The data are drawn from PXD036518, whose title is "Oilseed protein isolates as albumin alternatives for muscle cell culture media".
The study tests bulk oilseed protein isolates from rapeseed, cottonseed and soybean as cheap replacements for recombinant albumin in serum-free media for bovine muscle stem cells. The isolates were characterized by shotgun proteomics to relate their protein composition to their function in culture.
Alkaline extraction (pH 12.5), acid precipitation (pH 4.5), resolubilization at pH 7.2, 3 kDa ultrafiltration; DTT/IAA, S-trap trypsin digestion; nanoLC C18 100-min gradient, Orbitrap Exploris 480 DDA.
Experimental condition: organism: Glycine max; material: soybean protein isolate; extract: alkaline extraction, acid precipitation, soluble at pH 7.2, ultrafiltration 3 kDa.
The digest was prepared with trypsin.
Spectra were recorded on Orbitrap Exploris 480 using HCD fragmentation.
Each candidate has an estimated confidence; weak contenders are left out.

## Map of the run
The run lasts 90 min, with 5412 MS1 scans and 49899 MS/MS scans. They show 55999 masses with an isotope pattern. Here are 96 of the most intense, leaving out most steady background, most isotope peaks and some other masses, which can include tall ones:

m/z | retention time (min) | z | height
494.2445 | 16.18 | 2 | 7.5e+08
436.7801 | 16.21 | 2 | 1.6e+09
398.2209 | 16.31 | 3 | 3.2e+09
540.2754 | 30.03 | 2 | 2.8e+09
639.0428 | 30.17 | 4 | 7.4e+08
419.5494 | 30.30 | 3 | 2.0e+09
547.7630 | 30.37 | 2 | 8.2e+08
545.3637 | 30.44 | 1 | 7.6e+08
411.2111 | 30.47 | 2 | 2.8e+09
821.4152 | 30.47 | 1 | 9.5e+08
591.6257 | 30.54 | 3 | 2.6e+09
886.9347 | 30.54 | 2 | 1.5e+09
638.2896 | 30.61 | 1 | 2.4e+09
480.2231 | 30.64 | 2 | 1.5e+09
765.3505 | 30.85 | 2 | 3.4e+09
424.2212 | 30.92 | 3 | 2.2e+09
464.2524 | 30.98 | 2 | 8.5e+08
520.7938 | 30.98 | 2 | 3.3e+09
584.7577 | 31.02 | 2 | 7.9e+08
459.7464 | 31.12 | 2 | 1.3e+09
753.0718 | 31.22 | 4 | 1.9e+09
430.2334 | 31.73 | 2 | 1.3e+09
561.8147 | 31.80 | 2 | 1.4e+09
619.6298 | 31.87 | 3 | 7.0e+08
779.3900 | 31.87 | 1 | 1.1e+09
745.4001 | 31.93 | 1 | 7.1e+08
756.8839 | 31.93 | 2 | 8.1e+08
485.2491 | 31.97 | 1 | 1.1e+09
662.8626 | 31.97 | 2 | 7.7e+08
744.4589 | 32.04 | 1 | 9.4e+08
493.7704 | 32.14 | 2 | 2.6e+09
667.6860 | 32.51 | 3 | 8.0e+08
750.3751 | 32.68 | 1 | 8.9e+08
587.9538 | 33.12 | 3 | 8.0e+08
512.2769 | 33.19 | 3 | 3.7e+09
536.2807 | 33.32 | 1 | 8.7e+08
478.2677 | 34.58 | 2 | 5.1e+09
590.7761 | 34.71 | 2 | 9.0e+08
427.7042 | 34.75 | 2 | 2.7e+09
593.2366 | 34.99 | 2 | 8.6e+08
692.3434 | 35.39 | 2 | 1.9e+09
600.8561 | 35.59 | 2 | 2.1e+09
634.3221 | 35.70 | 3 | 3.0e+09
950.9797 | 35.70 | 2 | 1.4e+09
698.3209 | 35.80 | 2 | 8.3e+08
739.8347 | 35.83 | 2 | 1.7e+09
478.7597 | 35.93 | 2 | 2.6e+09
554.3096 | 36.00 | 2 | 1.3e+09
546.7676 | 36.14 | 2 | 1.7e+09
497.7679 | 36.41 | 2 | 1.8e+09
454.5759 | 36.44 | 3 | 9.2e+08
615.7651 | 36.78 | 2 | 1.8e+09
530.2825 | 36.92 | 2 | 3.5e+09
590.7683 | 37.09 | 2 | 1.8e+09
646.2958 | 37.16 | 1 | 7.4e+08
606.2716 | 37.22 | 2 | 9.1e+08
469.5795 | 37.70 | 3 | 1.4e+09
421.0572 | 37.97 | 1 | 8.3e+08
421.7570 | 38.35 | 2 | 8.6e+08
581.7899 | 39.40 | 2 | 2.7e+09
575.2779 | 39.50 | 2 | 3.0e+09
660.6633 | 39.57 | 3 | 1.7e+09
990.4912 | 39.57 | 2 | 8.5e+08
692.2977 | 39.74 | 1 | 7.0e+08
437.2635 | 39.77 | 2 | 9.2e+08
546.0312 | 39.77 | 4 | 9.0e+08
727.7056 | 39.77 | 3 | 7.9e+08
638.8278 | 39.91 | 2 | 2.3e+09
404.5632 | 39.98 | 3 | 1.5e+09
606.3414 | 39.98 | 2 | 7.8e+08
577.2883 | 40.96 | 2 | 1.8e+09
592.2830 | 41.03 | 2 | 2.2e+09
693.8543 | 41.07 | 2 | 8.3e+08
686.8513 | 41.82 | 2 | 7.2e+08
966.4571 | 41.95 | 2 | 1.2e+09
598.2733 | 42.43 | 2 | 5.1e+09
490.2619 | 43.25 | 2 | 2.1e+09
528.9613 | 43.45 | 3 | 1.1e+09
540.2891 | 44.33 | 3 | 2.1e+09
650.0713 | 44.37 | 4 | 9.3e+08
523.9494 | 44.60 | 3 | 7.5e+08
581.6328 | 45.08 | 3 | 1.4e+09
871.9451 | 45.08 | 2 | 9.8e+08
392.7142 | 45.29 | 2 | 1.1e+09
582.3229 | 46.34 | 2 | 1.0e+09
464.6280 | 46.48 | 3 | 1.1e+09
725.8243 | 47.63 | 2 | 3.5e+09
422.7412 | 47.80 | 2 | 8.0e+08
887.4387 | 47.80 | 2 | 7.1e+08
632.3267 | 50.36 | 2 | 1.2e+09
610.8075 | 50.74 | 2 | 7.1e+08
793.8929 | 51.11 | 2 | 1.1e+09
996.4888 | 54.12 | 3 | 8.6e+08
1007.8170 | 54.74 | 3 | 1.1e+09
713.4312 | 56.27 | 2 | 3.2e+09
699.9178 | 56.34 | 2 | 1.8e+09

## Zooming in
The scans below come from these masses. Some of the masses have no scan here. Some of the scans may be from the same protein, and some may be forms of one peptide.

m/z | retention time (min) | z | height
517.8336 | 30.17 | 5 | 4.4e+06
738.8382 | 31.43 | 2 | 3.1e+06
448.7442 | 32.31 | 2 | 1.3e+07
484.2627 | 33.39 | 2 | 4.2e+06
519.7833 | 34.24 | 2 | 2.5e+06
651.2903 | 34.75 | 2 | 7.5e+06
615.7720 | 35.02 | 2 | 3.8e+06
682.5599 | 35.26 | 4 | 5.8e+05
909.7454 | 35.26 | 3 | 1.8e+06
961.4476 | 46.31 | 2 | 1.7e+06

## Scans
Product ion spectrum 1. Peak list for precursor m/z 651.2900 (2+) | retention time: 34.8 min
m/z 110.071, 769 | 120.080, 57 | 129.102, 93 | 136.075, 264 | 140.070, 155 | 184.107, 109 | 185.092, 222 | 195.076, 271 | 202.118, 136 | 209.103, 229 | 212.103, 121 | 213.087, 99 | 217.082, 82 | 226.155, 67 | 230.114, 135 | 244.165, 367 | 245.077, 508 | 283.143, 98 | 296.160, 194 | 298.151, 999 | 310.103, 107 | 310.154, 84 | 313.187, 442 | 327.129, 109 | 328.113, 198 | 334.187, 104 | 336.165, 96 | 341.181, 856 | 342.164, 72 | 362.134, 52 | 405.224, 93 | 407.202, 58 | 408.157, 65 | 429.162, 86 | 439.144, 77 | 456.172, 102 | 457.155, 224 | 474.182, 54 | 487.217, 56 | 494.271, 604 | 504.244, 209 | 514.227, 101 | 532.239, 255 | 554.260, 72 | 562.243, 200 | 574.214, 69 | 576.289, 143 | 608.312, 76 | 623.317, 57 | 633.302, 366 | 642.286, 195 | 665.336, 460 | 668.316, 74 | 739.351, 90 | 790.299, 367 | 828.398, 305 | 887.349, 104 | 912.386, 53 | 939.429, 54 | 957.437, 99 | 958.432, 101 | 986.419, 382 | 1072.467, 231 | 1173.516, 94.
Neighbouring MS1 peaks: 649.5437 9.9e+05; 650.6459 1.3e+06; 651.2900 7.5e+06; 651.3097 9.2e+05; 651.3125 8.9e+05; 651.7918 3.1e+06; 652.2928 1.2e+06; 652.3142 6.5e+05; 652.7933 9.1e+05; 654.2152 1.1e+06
Putative peptide: QTDEYGNPVHAA (confidence 0.99)
Protein: Dehydrin (GLYMA_09G185500, K7LEQ5)
Assignments:
- 110.071: Imm-H
- 136.075: Imm-Y
- 202.118: a2
- 209.103: int(HA)
- 212.103: b2-H2O
- 213.087: b2-NH3
- 217.082: int(TD)
- 230.114: b2
- 245.077: int(DE)
- 298.151: y3
- 327.129: b3-H2O
- 328.113: b3-NH3
- 334.187: int(PVH)
- 405.224: int(PVHA)
- 456.172: b4-H2O
- 457.155: b4-NH3
- 474.182: b4
- 494.271: y5
- 562.243: b10-H2O²⁺
- 608.312: y6
- 642.286: parent-H2O²⁺
- 665.336: y7
- 790.299: b7-H2O
- 828.398: y8
- 887.349: b8-H2O
- 939.429: y9-H2O
- 957.437: y9
- 986.419: b9-H2O
- 1072.467: y10
- 1173.516: y11

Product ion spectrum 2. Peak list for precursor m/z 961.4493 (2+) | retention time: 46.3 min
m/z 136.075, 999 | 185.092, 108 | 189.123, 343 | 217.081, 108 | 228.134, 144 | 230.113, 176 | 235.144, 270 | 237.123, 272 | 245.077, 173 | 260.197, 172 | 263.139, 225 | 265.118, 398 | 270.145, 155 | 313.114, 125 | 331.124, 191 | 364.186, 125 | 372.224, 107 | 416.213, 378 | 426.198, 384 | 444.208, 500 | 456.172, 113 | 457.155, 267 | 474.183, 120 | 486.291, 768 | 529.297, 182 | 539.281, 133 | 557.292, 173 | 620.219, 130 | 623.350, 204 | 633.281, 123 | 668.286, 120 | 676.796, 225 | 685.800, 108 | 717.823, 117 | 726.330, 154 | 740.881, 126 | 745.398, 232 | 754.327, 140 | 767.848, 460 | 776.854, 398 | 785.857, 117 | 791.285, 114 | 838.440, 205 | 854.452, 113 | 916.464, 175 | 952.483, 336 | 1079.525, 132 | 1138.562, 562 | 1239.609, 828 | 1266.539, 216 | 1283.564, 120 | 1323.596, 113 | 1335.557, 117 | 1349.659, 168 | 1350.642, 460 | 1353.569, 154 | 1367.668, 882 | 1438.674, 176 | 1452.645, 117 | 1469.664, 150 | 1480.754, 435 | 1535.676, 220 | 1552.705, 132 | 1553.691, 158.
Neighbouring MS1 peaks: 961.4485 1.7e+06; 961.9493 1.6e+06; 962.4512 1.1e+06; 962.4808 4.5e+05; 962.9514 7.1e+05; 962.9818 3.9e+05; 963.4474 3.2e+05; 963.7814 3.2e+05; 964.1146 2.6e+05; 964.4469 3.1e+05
Putative peptide: QTDEYGNPVHAASVTYVA (confidence 0.90)
Protein: Dehydrin (GLYMA_09G185500, K7LEQ5)
Assignments:
- 136.075: Imm-Y
- 189.123: y2
- 230.113: b2
- 364.186: int(VTY)
- 456.172: b4-H2O
- 457.155: b4-NH3
- 474.183: b4
- 620.219: b5-NH3
- 633.281: b12-H2O²⁺
- 676.796: b13-H2O²⁺
- 685.800: b13²⁺
- 726.330: b14-H2O²⁺
- 776.854: b15-H2O²⁺
- 785.857: b15²⁺
- 791.285: b7-NH3
- 1266.539: b12-NH3
- 1283.564: b12
- 1353.569: b13-NH3
- 1452.645: b14-NH3
- 1469.664: b14
- 1552.705: b15-H2O
- 1553.691: b15-NH3

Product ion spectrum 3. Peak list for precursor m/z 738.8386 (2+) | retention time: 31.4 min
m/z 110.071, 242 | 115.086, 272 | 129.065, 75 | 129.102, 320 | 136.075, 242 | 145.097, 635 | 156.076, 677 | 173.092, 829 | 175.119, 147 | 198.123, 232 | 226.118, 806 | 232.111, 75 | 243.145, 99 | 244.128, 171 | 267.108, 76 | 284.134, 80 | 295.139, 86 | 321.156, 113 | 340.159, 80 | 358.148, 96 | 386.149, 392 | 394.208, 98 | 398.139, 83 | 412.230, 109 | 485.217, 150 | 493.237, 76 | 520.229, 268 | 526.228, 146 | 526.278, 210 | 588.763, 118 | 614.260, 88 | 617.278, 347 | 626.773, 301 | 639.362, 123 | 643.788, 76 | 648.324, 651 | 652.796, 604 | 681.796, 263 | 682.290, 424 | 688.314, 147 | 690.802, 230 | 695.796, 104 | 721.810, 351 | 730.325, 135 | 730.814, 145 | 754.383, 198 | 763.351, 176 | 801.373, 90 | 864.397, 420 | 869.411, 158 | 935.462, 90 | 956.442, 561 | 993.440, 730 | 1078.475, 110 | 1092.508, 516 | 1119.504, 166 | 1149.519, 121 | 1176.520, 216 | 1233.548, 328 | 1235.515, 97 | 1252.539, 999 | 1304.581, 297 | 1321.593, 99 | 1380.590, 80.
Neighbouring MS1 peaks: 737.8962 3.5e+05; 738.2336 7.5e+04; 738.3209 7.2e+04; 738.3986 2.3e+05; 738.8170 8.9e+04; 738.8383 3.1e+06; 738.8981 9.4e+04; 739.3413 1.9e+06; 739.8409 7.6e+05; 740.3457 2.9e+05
Putative peptide: TAAGGYSDDINKQH (confidence 0.99)
Protein: Dehydrin (GLYMA_09G185500, K7LEQ5)
Assignments:
- 110.071: Imm-H
- 129.065: int(AG)
- 136.075: Imm-Y
- 145.097: a2
- 156.076: y1
- 173.092: b2
- 226.118: b3-H2O
- 243.145: int(NK)
- 244.128: b3
- 267.108: y2-NH3
- 284.134: y2
- 340.159: b5-H2O
- 412.230: y3
- 526.278: y4
- 588.763: y10²⁺
- 617.278: y11²⁺
- 639.362: y5
- 643.788: y12-H2O²⁺
- 652.796: y12²⁺
- 688.314: y13²⁺
- 730.325: parent-NH3²⁺
- 754.383: y6
- 869.411: y7
- 956.442: y8
- 1119.504: y9
- 1176.520: y10
- 1233.548: y11
- 1304.581: y12
- 1321.593: b13

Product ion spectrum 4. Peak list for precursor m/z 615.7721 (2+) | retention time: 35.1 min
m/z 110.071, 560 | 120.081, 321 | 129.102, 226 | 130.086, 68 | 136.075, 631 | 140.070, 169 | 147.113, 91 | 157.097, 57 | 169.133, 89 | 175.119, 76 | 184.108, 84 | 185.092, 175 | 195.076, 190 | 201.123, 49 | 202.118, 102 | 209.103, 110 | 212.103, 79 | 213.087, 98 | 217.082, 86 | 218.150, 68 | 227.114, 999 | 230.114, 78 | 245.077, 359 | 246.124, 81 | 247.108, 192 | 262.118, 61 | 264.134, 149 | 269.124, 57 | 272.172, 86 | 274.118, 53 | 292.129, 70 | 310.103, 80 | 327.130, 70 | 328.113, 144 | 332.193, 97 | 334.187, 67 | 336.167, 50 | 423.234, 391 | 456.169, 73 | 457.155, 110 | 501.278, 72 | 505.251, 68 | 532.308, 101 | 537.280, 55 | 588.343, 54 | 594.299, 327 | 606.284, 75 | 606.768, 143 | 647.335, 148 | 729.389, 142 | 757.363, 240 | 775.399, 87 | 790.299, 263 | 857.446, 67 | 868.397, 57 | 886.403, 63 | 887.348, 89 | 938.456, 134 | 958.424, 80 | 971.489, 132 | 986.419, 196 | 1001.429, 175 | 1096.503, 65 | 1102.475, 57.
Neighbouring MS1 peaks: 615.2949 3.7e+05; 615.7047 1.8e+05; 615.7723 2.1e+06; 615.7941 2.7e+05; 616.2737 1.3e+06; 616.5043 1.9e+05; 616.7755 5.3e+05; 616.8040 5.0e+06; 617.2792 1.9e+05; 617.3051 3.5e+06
Relative to scan 1, this peptide measures about 71.04 Da lighter. The peaks in common include that scan's b2. Shifted by that mass: that scan's y3 to 227.114 (y2 here), y5 to 423.234 (y4 here), y6 to 537.280 (y5 here), y7 to 594.299 (y6 here), y8 to 757.363 (y7 here).
Putative peptide: QTDEYGNPVHA (confidence 0.99)
Protein: Dehydrin (GLYMA_09G185500, K7LEQ5)
Assignments:
- 110.071: Imm-H
- 136.075: Imm-Y
- 202.118: a2
- 209.103: y2-H2O
- 212.103: b2-H2O
- 213.087: b2-NH3
- 217.082: int(TD)
- 227.114: y2
- 230.114: b2
- 245.077: int(DE)
- 269.124: int(GNP)
- 327.130: b3-H2O
- 328.113: b3-NH3
- 334.187: int(PVH)
- 423.234: y4
- 456.169: b4-H2O
- 457.155: b4-NH3
- 537.280: y5
- 594.299: y6
- 606.768: parent-H2O²⁺
- 757.363: y7
- 790.299: b7-H2O
- 868.397: y8-H2O
- 886.403: y8
- 887.348: b8-H2O
- 986.419: b9-H2O
- 1001.429: y9
- 1102.475: y10

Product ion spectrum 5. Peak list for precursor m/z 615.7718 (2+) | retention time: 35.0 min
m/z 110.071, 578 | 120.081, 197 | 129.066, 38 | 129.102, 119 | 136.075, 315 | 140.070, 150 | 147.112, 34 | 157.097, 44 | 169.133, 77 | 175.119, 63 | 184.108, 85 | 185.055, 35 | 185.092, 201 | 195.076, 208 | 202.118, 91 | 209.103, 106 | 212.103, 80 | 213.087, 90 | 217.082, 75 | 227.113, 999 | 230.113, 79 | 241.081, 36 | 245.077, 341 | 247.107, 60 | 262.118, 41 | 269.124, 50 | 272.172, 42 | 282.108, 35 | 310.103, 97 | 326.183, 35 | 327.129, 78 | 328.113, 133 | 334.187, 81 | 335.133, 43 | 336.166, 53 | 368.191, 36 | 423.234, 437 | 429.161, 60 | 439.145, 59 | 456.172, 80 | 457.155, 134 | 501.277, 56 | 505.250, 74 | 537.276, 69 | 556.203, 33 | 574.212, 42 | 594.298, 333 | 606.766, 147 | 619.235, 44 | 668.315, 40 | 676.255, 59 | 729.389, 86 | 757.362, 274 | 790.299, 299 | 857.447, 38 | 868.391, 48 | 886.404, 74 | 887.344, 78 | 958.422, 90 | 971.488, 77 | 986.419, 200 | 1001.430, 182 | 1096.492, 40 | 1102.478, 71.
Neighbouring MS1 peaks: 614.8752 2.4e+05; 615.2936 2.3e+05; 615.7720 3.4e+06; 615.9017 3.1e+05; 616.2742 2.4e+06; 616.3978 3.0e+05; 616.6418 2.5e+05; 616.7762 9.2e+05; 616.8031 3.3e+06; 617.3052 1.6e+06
The same precursor as scan 4 and at about the same time. Recurring here: that scan's y2, y4, y5, y6, y7, y8, y9 and y10.
Putative peptide: QTDEYGNPVHA (confidence 0.99)
Protein: Dehydrin (GLYMA_09G185500, K7LEQ5)
Assignments:
- 110.071: Imm-H
- 136.075: Imm-Y
- 202.118: a2
- 209.103: y2-H2O
- 212.103: b2-H2O
- 213.087: b2-NH3
- 217.082: int(TD)
- 227.113: y2
- 230.113: b2
- 245.077: int(DE)
- 269.124: int(GNP)
- 326.183: y3
- 327.129: b3-H2O
- 328.113: b3-NH3
- 334.187: int(PVH)
- 335.133: int(YGN)
- 368.191: int(GNPV)
- 423.234: y4
- 456.172: b4-H2O
- 457.155: b4-NH3
- 537.276: y5
- 594.298: y6
- 606.766: parent-H2O²⁺
- 619.235: b5-H2O
- 676.255: b6-H2O
- 757.362: y7
- 790.299: b7-H2O
- 868.391: y8-H2O
- 886.404: y8
- 887.344: b8-H2O
- 986.419: b9-H2O
- 1001.430: y9
- 1102.478: y10

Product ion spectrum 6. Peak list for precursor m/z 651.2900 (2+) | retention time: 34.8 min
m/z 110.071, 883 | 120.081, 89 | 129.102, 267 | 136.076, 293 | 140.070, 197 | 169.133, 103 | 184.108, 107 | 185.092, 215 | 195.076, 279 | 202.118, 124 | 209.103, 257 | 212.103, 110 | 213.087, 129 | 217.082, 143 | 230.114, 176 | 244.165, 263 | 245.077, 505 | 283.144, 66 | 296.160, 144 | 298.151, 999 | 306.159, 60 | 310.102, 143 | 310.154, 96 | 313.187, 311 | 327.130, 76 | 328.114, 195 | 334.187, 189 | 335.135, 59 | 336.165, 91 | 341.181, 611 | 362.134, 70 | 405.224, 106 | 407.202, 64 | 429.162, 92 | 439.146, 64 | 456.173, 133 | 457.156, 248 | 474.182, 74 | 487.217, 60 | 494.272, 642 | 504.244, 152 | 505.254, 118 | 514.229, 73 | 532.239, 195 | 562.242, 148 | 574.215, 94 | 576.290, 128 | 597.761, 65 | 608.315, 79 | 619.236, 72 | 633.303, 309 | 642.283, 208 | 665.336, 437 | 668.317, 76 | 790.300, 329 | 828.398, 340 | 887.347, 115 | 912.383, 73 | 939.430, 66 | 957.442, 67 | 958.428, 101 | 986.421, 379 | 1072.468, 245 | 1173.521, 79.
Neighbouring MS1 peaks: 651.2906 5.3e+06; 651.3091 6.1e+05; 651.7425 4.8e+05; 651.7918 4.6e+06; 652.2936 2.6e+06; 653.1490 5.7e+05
Same precursor as scan 1 and at about the same time. Recurring here: that scan's y3, y5, y6, y7, y8, y9, y10 and y11.
Putative peptide: QTDEYGNPVHAA (confidence 0.99)
Protein: Dehydrin (GLYMA_09G185500, K7LEQ5)
Assignments:
- 110.071: Imm-H
- 136.076: Imm-Y
- 202.118: a2
- 209.103: int(HA)
- 212.103: b2-H2O
- 213.087: b2-NH3
- 217.082: int(TD)
- 230.114: b2
- 245.077: int(DE)
- 298.151: y3
- 327.130: b3-H2O
- 328.114: b3-NH3
- 334.187: int(PVH)
- 335.135: int(YGN)
- 405.224: int(PVHA)
- 456.173: b4-H2O
- 457.156: b4-NH3
- 474.182: b4
- 494.272: y5
- 562.242: b10-H2O²⁺
- 597.761: b11-H2O²⁺
- 608.315: y6
- 619.236: b5-H2O
- 642.283: parent-H2O²⁺
- 665.336: y7
- 790.300: b7-H2O
- 828.398: y8
- 887.347: b8-H2O
- 939.430: y9-H2O
- 957.442: y9
- 986.421: b9-H2O
- 1072.468: y10
- 1173.521: y11

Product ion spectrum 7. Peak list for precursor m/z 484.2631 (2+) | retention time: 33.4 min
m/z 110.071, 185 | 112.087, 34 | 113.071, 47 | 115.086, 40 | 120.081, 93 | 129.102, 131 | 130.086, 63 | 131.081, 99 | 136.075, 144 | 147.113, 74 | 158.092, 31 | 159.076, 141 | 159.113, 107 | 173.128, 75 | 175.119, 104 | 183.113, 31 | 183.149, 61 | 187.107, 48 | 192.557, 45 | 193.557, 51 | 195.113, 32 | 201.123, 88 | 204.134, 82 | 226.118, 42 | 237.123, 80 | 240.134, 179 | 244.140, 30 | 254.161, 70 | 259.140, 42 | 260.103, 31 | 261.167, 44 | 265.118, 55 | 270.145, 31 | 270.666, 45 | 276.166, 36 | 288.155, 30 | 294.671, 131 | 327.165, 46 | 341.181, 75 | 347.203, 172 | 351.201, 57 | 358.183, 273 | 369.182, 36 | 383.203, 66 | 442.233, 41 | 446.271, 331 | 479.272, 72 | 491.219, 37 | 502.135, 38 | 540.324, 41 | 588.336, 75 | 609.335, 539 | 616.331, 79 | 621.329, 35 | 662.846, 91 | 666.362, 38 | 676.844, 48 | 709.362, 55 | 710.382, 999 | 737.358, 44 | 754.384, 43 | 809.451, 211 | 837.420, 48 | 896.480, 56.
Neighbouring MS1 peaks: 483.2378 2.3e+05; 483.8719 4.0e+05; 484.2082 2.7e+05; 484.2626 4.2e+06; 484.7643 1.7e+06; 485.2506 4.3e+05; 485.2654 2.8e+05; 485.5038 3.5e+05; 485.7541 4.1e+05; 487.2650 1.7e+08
Putative peptide: ASVTYVATR (confidence 0.99)
Protein: Dehydrin (GLYMA_09G185500, K7LEQ5)
Assignments:
- 112.087: Imm-R-NH3
- 131.081: a2
- 136.075: Imm-Y
- 158.092: y1-NH3
- 159.076: b2
- 159.113: int(SV-CO)
- 173.128: int(VT-CO)
- 175.119: y1
- 183.113: int(VT-H2O)
- 187.107: int(SV)
- 201.123: int(VT)
- 237.123: int(TY-CO)
- 240.134: b3-H2O
- 259.140: y2-NH3
- 265.118: int(TY)
- 270.145: int(SVT-H2O)
- 276.166: y2
- 288.155: int(SVT)
- 341.181: b4-H2O
- 347.203: y3
- 446.271: y4
- 609.335: y5
- 621.329: b6
- 710.382: y6
- 809.451: y7
- 896.480: y8

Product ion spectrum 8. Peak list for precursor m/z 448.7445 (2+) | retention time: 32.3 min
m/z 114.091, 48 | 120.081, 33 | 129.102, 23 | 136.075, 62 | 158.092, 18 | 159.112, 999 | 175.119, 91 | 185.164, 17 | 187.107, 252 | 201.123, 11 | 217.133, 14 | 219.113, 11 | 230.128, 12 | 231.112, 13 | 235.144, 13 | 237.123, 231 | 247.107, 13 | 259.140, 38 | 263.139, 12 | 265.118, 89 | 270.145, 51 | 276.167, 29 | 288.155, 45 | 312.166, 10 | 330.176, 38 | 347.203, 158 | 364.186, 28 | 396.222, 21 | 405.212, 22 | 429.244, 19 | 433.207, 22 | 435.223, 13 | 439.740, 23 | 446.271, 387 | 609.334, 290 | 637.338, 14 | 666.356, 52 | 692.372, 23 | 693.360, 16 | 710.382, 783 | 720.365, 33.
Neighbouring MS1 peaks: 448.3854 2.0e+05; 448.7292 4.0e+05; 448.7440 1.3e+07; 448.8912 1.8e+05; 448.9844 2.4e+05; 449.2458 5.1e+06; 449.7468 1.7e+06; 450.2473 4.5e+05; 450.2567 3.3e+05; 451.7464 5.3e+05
Relative to scan 7, this peptide measures about 71.04 Da lighter. The peaks in common include that scan's y1, y2, y3, y4, y5 and y6.
Putative peptide: SVTYVATR (confidence 0.99)
Protein: Dehydrin (GLYMA_09G185500, K7LEQ5)
Assignments:
- 136.075: Imm-Y
- 158.092: y1-NH3
- 159.112: a2
- 175.119: y1
- 187.107: b2
- 201.123: int(VT)
- 235.144: int(YV-CO)
- 237.123: int(TY-CO)
- 247.107: int(TY-H2O)
- 259.140: y2-NH3
- 263.139: int(YV)
- 265.118: int(TY)
- 270.145: b3-H2O
- 276.167: y2
- 288.155: b3
- 330.176: y3-NH3
- 347.203: y3
- 364.186: int(VTY)
- 396.222: y7-H2O²⁺
- 429.244: y4-NH3
- 433.207: b4-H2O
- 435.223: int(TYVA)
- 439.740: parent-H2O²⁺
- 446.271: y4
- 609.334: y5
- 692.372: y6-H2O
- 693.360: y6-NH3
- 710.382: y6

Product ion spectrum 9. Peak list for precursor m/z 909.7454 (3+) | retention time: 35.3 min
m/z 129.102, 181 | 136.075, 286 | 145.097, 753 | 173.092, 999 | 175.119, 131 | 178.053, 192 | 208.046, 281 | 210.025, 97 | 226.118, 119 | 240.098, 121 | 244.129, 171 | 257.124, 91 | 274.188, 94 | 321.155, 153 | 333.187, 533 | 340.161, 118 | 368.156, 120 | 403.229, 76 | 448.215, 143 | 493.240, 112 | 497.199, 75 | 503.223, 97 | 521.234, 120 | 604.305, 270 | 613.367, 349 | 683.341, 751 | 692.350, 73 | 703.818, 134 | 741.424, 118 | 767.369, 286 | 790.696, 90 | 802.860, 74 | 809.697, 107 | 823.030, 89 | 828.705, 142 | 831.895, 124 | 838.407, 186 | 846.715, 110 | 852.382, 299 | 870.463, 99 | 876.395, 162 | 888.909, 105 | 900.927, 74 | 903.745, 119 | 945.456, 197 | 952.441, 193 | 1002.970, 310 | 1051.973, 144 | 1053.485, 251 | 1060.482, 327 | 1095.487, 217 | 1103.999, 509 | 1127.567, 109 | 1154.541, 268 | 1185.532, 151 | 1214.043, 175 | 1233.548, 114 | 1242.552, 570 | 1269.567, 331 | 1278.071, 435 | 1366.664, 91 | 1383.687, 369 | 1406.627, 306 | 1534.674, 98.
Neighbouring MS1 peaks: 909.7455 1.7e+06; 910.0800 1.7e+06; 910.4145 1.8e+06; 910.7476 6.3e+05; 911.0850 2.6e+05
Relative to scan 3, this peptide measures about 1250.55 Da heavier. The peaks in common include scan 3's b2 and b3. Moved by the same mass, divided by the ion's charge: scan 3's y1 to 1406.627 (y13 here), y2 to 1534.674 (y14 here), y10²⁺ to 1214.043 (y22²⁺ here), y11²⁺ to 1242.552 (y23²⁺ here), y12²⁺ to 1278.071 (y24²⁺ here).
Putative peptide: TAAGGYSDDINKQHDTTNAYGVDTGR (confidence 0.99)
Protein: Dehydrin (GLYMA_09G185500, K7LEQ5)
Assignments:
- 136.075: Imm-Y
- 145.097: a2
- 173.092: b2
- 175.119: y1
- 226.118: b3-H2O
- 244.129: b3
- 257.124: int(AAGG)
- 333.187: y3
- 340.161: b5-H2O
- 448.215: y4
- 493.240: a6
- 503.223: b6-H2O
- 521.234: b6
- 604.305: y6
- 703.818: y13²⁺
- 767.369: y7
- 828.705: y23³⁺
- 831.895: y15²⁺
- 838.407: y8
- 852.382: y24³⁺
- 888.909: y16²⁺
- 903.745: parent-H2O³⁺
- 945.456: y17²⁺
- 952.441: y9
- 1002.970: y18²⁺
- 1051.973: y19-NH3²⁺
- 1053.485: y10
- 1060.482: y19²⁺
- 1095.487: y20-NH3²⁺
- 1103.999: y20²⁺
- 1154.541: y11
- 1185.532: y21²⁺
- 1214.043: y22²⁺
- 1233.548: y23-H2O²⁺
- 1242.552: y23²⁺
- 1269.567: y12
- 1278.071: y24²⁺
- 1406.627: y13
- 1534.674: y14

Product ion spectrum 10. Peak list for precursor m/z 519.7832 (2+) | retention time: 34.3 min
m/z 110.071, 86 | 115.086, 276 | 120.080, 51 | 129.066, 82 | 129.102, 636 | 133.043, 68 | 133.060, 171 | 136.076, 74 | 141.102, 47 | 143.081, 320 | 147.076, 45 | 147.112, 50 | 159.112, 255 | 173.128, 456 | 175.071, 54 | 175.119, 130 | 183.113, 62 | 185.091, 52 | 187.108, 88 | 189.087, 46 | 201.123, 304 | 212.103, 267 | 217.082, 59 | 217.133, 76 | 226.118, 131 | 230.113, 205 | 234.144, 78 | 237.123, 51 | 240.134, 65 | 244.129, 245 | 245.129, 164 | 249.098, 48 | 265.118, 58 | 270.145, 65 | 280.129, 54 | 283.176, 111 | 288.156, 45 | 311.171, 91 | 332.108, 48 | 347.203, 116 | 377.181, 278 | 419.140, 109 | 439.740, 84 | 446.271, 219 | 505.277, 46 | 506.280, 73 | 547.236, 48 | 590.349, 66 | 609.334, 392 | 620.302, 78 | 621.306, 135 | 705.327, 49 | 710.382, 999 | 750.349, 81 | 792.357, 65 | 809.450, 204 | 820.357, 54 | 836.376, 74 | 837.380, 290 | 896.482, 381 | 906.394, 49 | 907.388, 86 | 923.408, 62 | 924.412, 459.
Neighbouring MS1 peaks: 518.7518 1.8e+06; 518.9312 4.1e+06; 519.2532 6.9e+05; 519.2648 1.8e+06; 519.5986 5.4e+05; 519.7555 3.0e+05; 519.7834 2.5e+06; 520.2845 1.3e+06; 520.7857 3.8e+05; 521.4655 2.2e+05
Compared with scan 7, this peptide measures about 71.04 Da heavier. The peaks in common include that scan's y1, y3, y4, y5, y6, y7 and y8. Moved by the same mass: that scan's b2 to 230.113 (b3 here).
Putative peptide: AASVTYVATR (confidence 0.99)
Protein: Dehydrin (GLYMA_09G185500, K7LEQ5)
Assignments:
- 115.086: a2
- 136.076: Imm-Y
- 143.081: b2
- 175.119: y1
- 212.103: b3-H2O
- 230.113: b3
- 270.145: int(SVT-H2O)
- 288.156: int(SVT)
- 311.171: b4-H2O
- 347.203: y3
- 439.740: y8-H2O²⁺
- 446.271: y4
- 609.334: y5
- 710.382: y6
- 809.450: y7
- 896.482: y8

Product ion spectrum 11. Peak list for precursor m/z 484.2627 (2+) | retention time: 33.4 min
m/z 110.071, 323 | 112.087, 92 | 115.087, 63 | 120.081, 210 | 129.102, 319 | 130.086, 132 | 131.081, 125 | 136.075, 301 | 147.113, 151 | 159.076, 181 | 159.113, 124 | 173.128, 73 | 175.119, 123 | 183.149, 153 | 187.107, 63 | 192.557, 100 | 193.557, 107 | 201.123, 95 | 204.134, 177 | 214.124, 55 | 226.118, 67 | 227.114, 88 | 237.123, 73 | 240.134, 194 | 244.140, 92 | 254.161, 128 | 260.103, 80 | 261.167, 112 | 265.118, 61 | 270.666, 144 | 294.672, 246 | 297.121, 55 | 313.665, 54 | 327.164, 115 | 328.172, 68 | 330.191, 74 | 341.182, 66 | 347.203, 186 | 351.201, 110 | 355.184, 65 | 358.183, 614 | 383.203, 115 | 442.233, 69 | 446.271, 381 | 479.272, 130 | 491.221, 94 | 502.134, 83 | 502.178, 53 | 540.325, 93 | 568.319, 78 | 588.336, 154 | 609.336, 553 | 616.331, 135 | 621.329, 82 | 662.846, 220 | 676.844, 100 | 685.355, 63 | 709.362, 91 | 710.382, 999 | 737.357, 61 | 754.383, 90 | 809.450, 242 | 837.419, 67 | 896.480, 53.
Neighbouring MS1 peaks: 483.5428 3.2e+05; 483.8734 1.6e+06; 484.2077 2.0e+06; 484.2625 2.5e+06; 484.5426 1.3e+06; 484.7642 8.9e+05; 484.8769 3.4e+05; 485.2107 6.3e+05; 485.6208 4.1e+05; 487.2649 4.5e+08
The same precursor as scan 7 and at about the same time. The peaks in common include that scan's b6, y1, y3, y4, y5, y6, y7 and y8.
Putative peptide: ASVTYVATR (confidence 0.99)
Protein: Dehydrin (GLYMA_09G185500, K7LEQ5)
Assignments:
- 112.087: Imm-R-NH3
- 131.081: a2
- 136.075: Imm-Y
- 159.076: b2
- 175.119: y1
- 240.134: b3-H2O
- 341.182: b4-H2O
- 347.203: y3
- 446.271: y4
- 609.336: y5
- 621.329: b6
- 710.382: y6
- 809.450: y7
- 896.480: y8

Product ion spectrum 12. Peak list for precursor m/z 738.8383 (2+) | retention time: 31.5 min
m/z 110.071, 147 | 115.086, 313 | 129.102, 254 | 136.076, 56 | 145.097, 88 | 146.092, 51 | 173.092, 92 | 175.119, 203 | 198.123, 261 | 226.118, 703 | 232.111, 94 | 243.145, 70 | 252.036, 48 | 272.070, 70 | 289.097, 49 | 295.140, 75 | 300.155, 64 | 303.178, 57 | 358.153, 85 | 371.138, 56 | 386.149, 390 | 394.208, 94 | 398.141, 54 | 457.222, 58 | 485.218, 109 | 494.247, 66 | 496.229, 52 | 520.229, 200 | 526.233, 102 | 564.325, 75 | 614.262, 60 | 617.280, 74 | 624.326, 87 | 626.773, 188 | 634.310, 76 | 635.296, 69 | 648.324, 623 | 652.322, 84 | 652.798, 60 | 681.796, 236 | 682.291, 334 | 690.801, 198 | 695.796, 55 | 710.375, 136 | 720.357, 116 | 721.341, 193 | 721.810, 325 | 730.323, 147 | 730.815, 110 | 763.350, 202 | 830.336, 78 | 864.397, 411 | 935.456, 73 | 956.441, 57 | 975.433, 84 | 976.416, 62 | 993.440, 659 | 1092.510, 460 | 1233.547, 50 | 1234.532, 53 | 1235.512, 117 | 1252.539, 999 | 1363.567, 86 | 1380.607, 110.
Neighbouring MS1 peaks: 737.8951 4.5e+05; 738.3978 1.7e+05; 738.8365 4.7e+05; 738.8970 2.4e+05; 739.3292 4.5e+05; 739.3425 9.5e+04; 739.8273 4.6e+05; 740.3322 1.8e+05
Putative peptide: TAAGGYSDDINKQH (confidence 0.25)
Protein: Dehydrin (GLYMA_09G185500, K7LEQ5), if the peptide is right
Assignments:
- 110.071: Imm-H
- 136.076: Imm-Y
- 145.097: a2
- 173.092: b2
- 226.118: b3-H2O
- 617.280: y11²⁺
- 652.798: y12²⁺
- 730.323: parent-NH3²⁺
- 956.441: y8
- 1233.547: y11

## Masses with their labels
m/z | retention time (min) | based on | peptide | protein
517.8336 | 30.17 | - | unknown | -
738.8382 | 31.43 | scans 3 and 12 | TAAGGYSDDINKQH | Dehydrin (K7LEQ5)
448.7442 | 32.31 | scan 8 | SVTYVATR | Dehydrin (K7LEQ5)
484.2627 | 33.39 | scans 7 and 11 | ASVTYVATR | Dehydrin (K7LEQ5)
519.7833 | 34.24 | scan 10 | AASVTYVATR | Dehydrin (K7LEQ5)
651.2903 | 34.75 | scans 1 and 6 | QTDEYGNPVHAA | Dehydrin (K7LEQ5)
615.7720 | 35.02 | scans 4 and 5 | QTDEYGNPVHA | Dehydrin (K7LEQ5)
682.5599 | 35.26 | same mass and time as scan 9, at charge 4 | TAAGGYSDDINKQHDTTNAYGVDTGR | Dehydrin (K7LEQ5)
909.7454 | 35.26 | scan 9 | TAAGGYSDDINKQHDTTNAYGVDTGR | Dehydrin (K7LEQ5)
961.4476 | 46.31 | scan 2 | QTDEYGNPVHAASVTYVA | Dehydrin (K7LEQ5)

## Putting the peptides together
- Scans 1, 2, 3, 4, 5, 6, 7, 8, 9, 10 and 11: 8 peptides of Dehydrin (GLYMA_09G185500, K7LEQ5). These scans cover residues 51-96 of its 253 residues. Scan 12 may belong here too.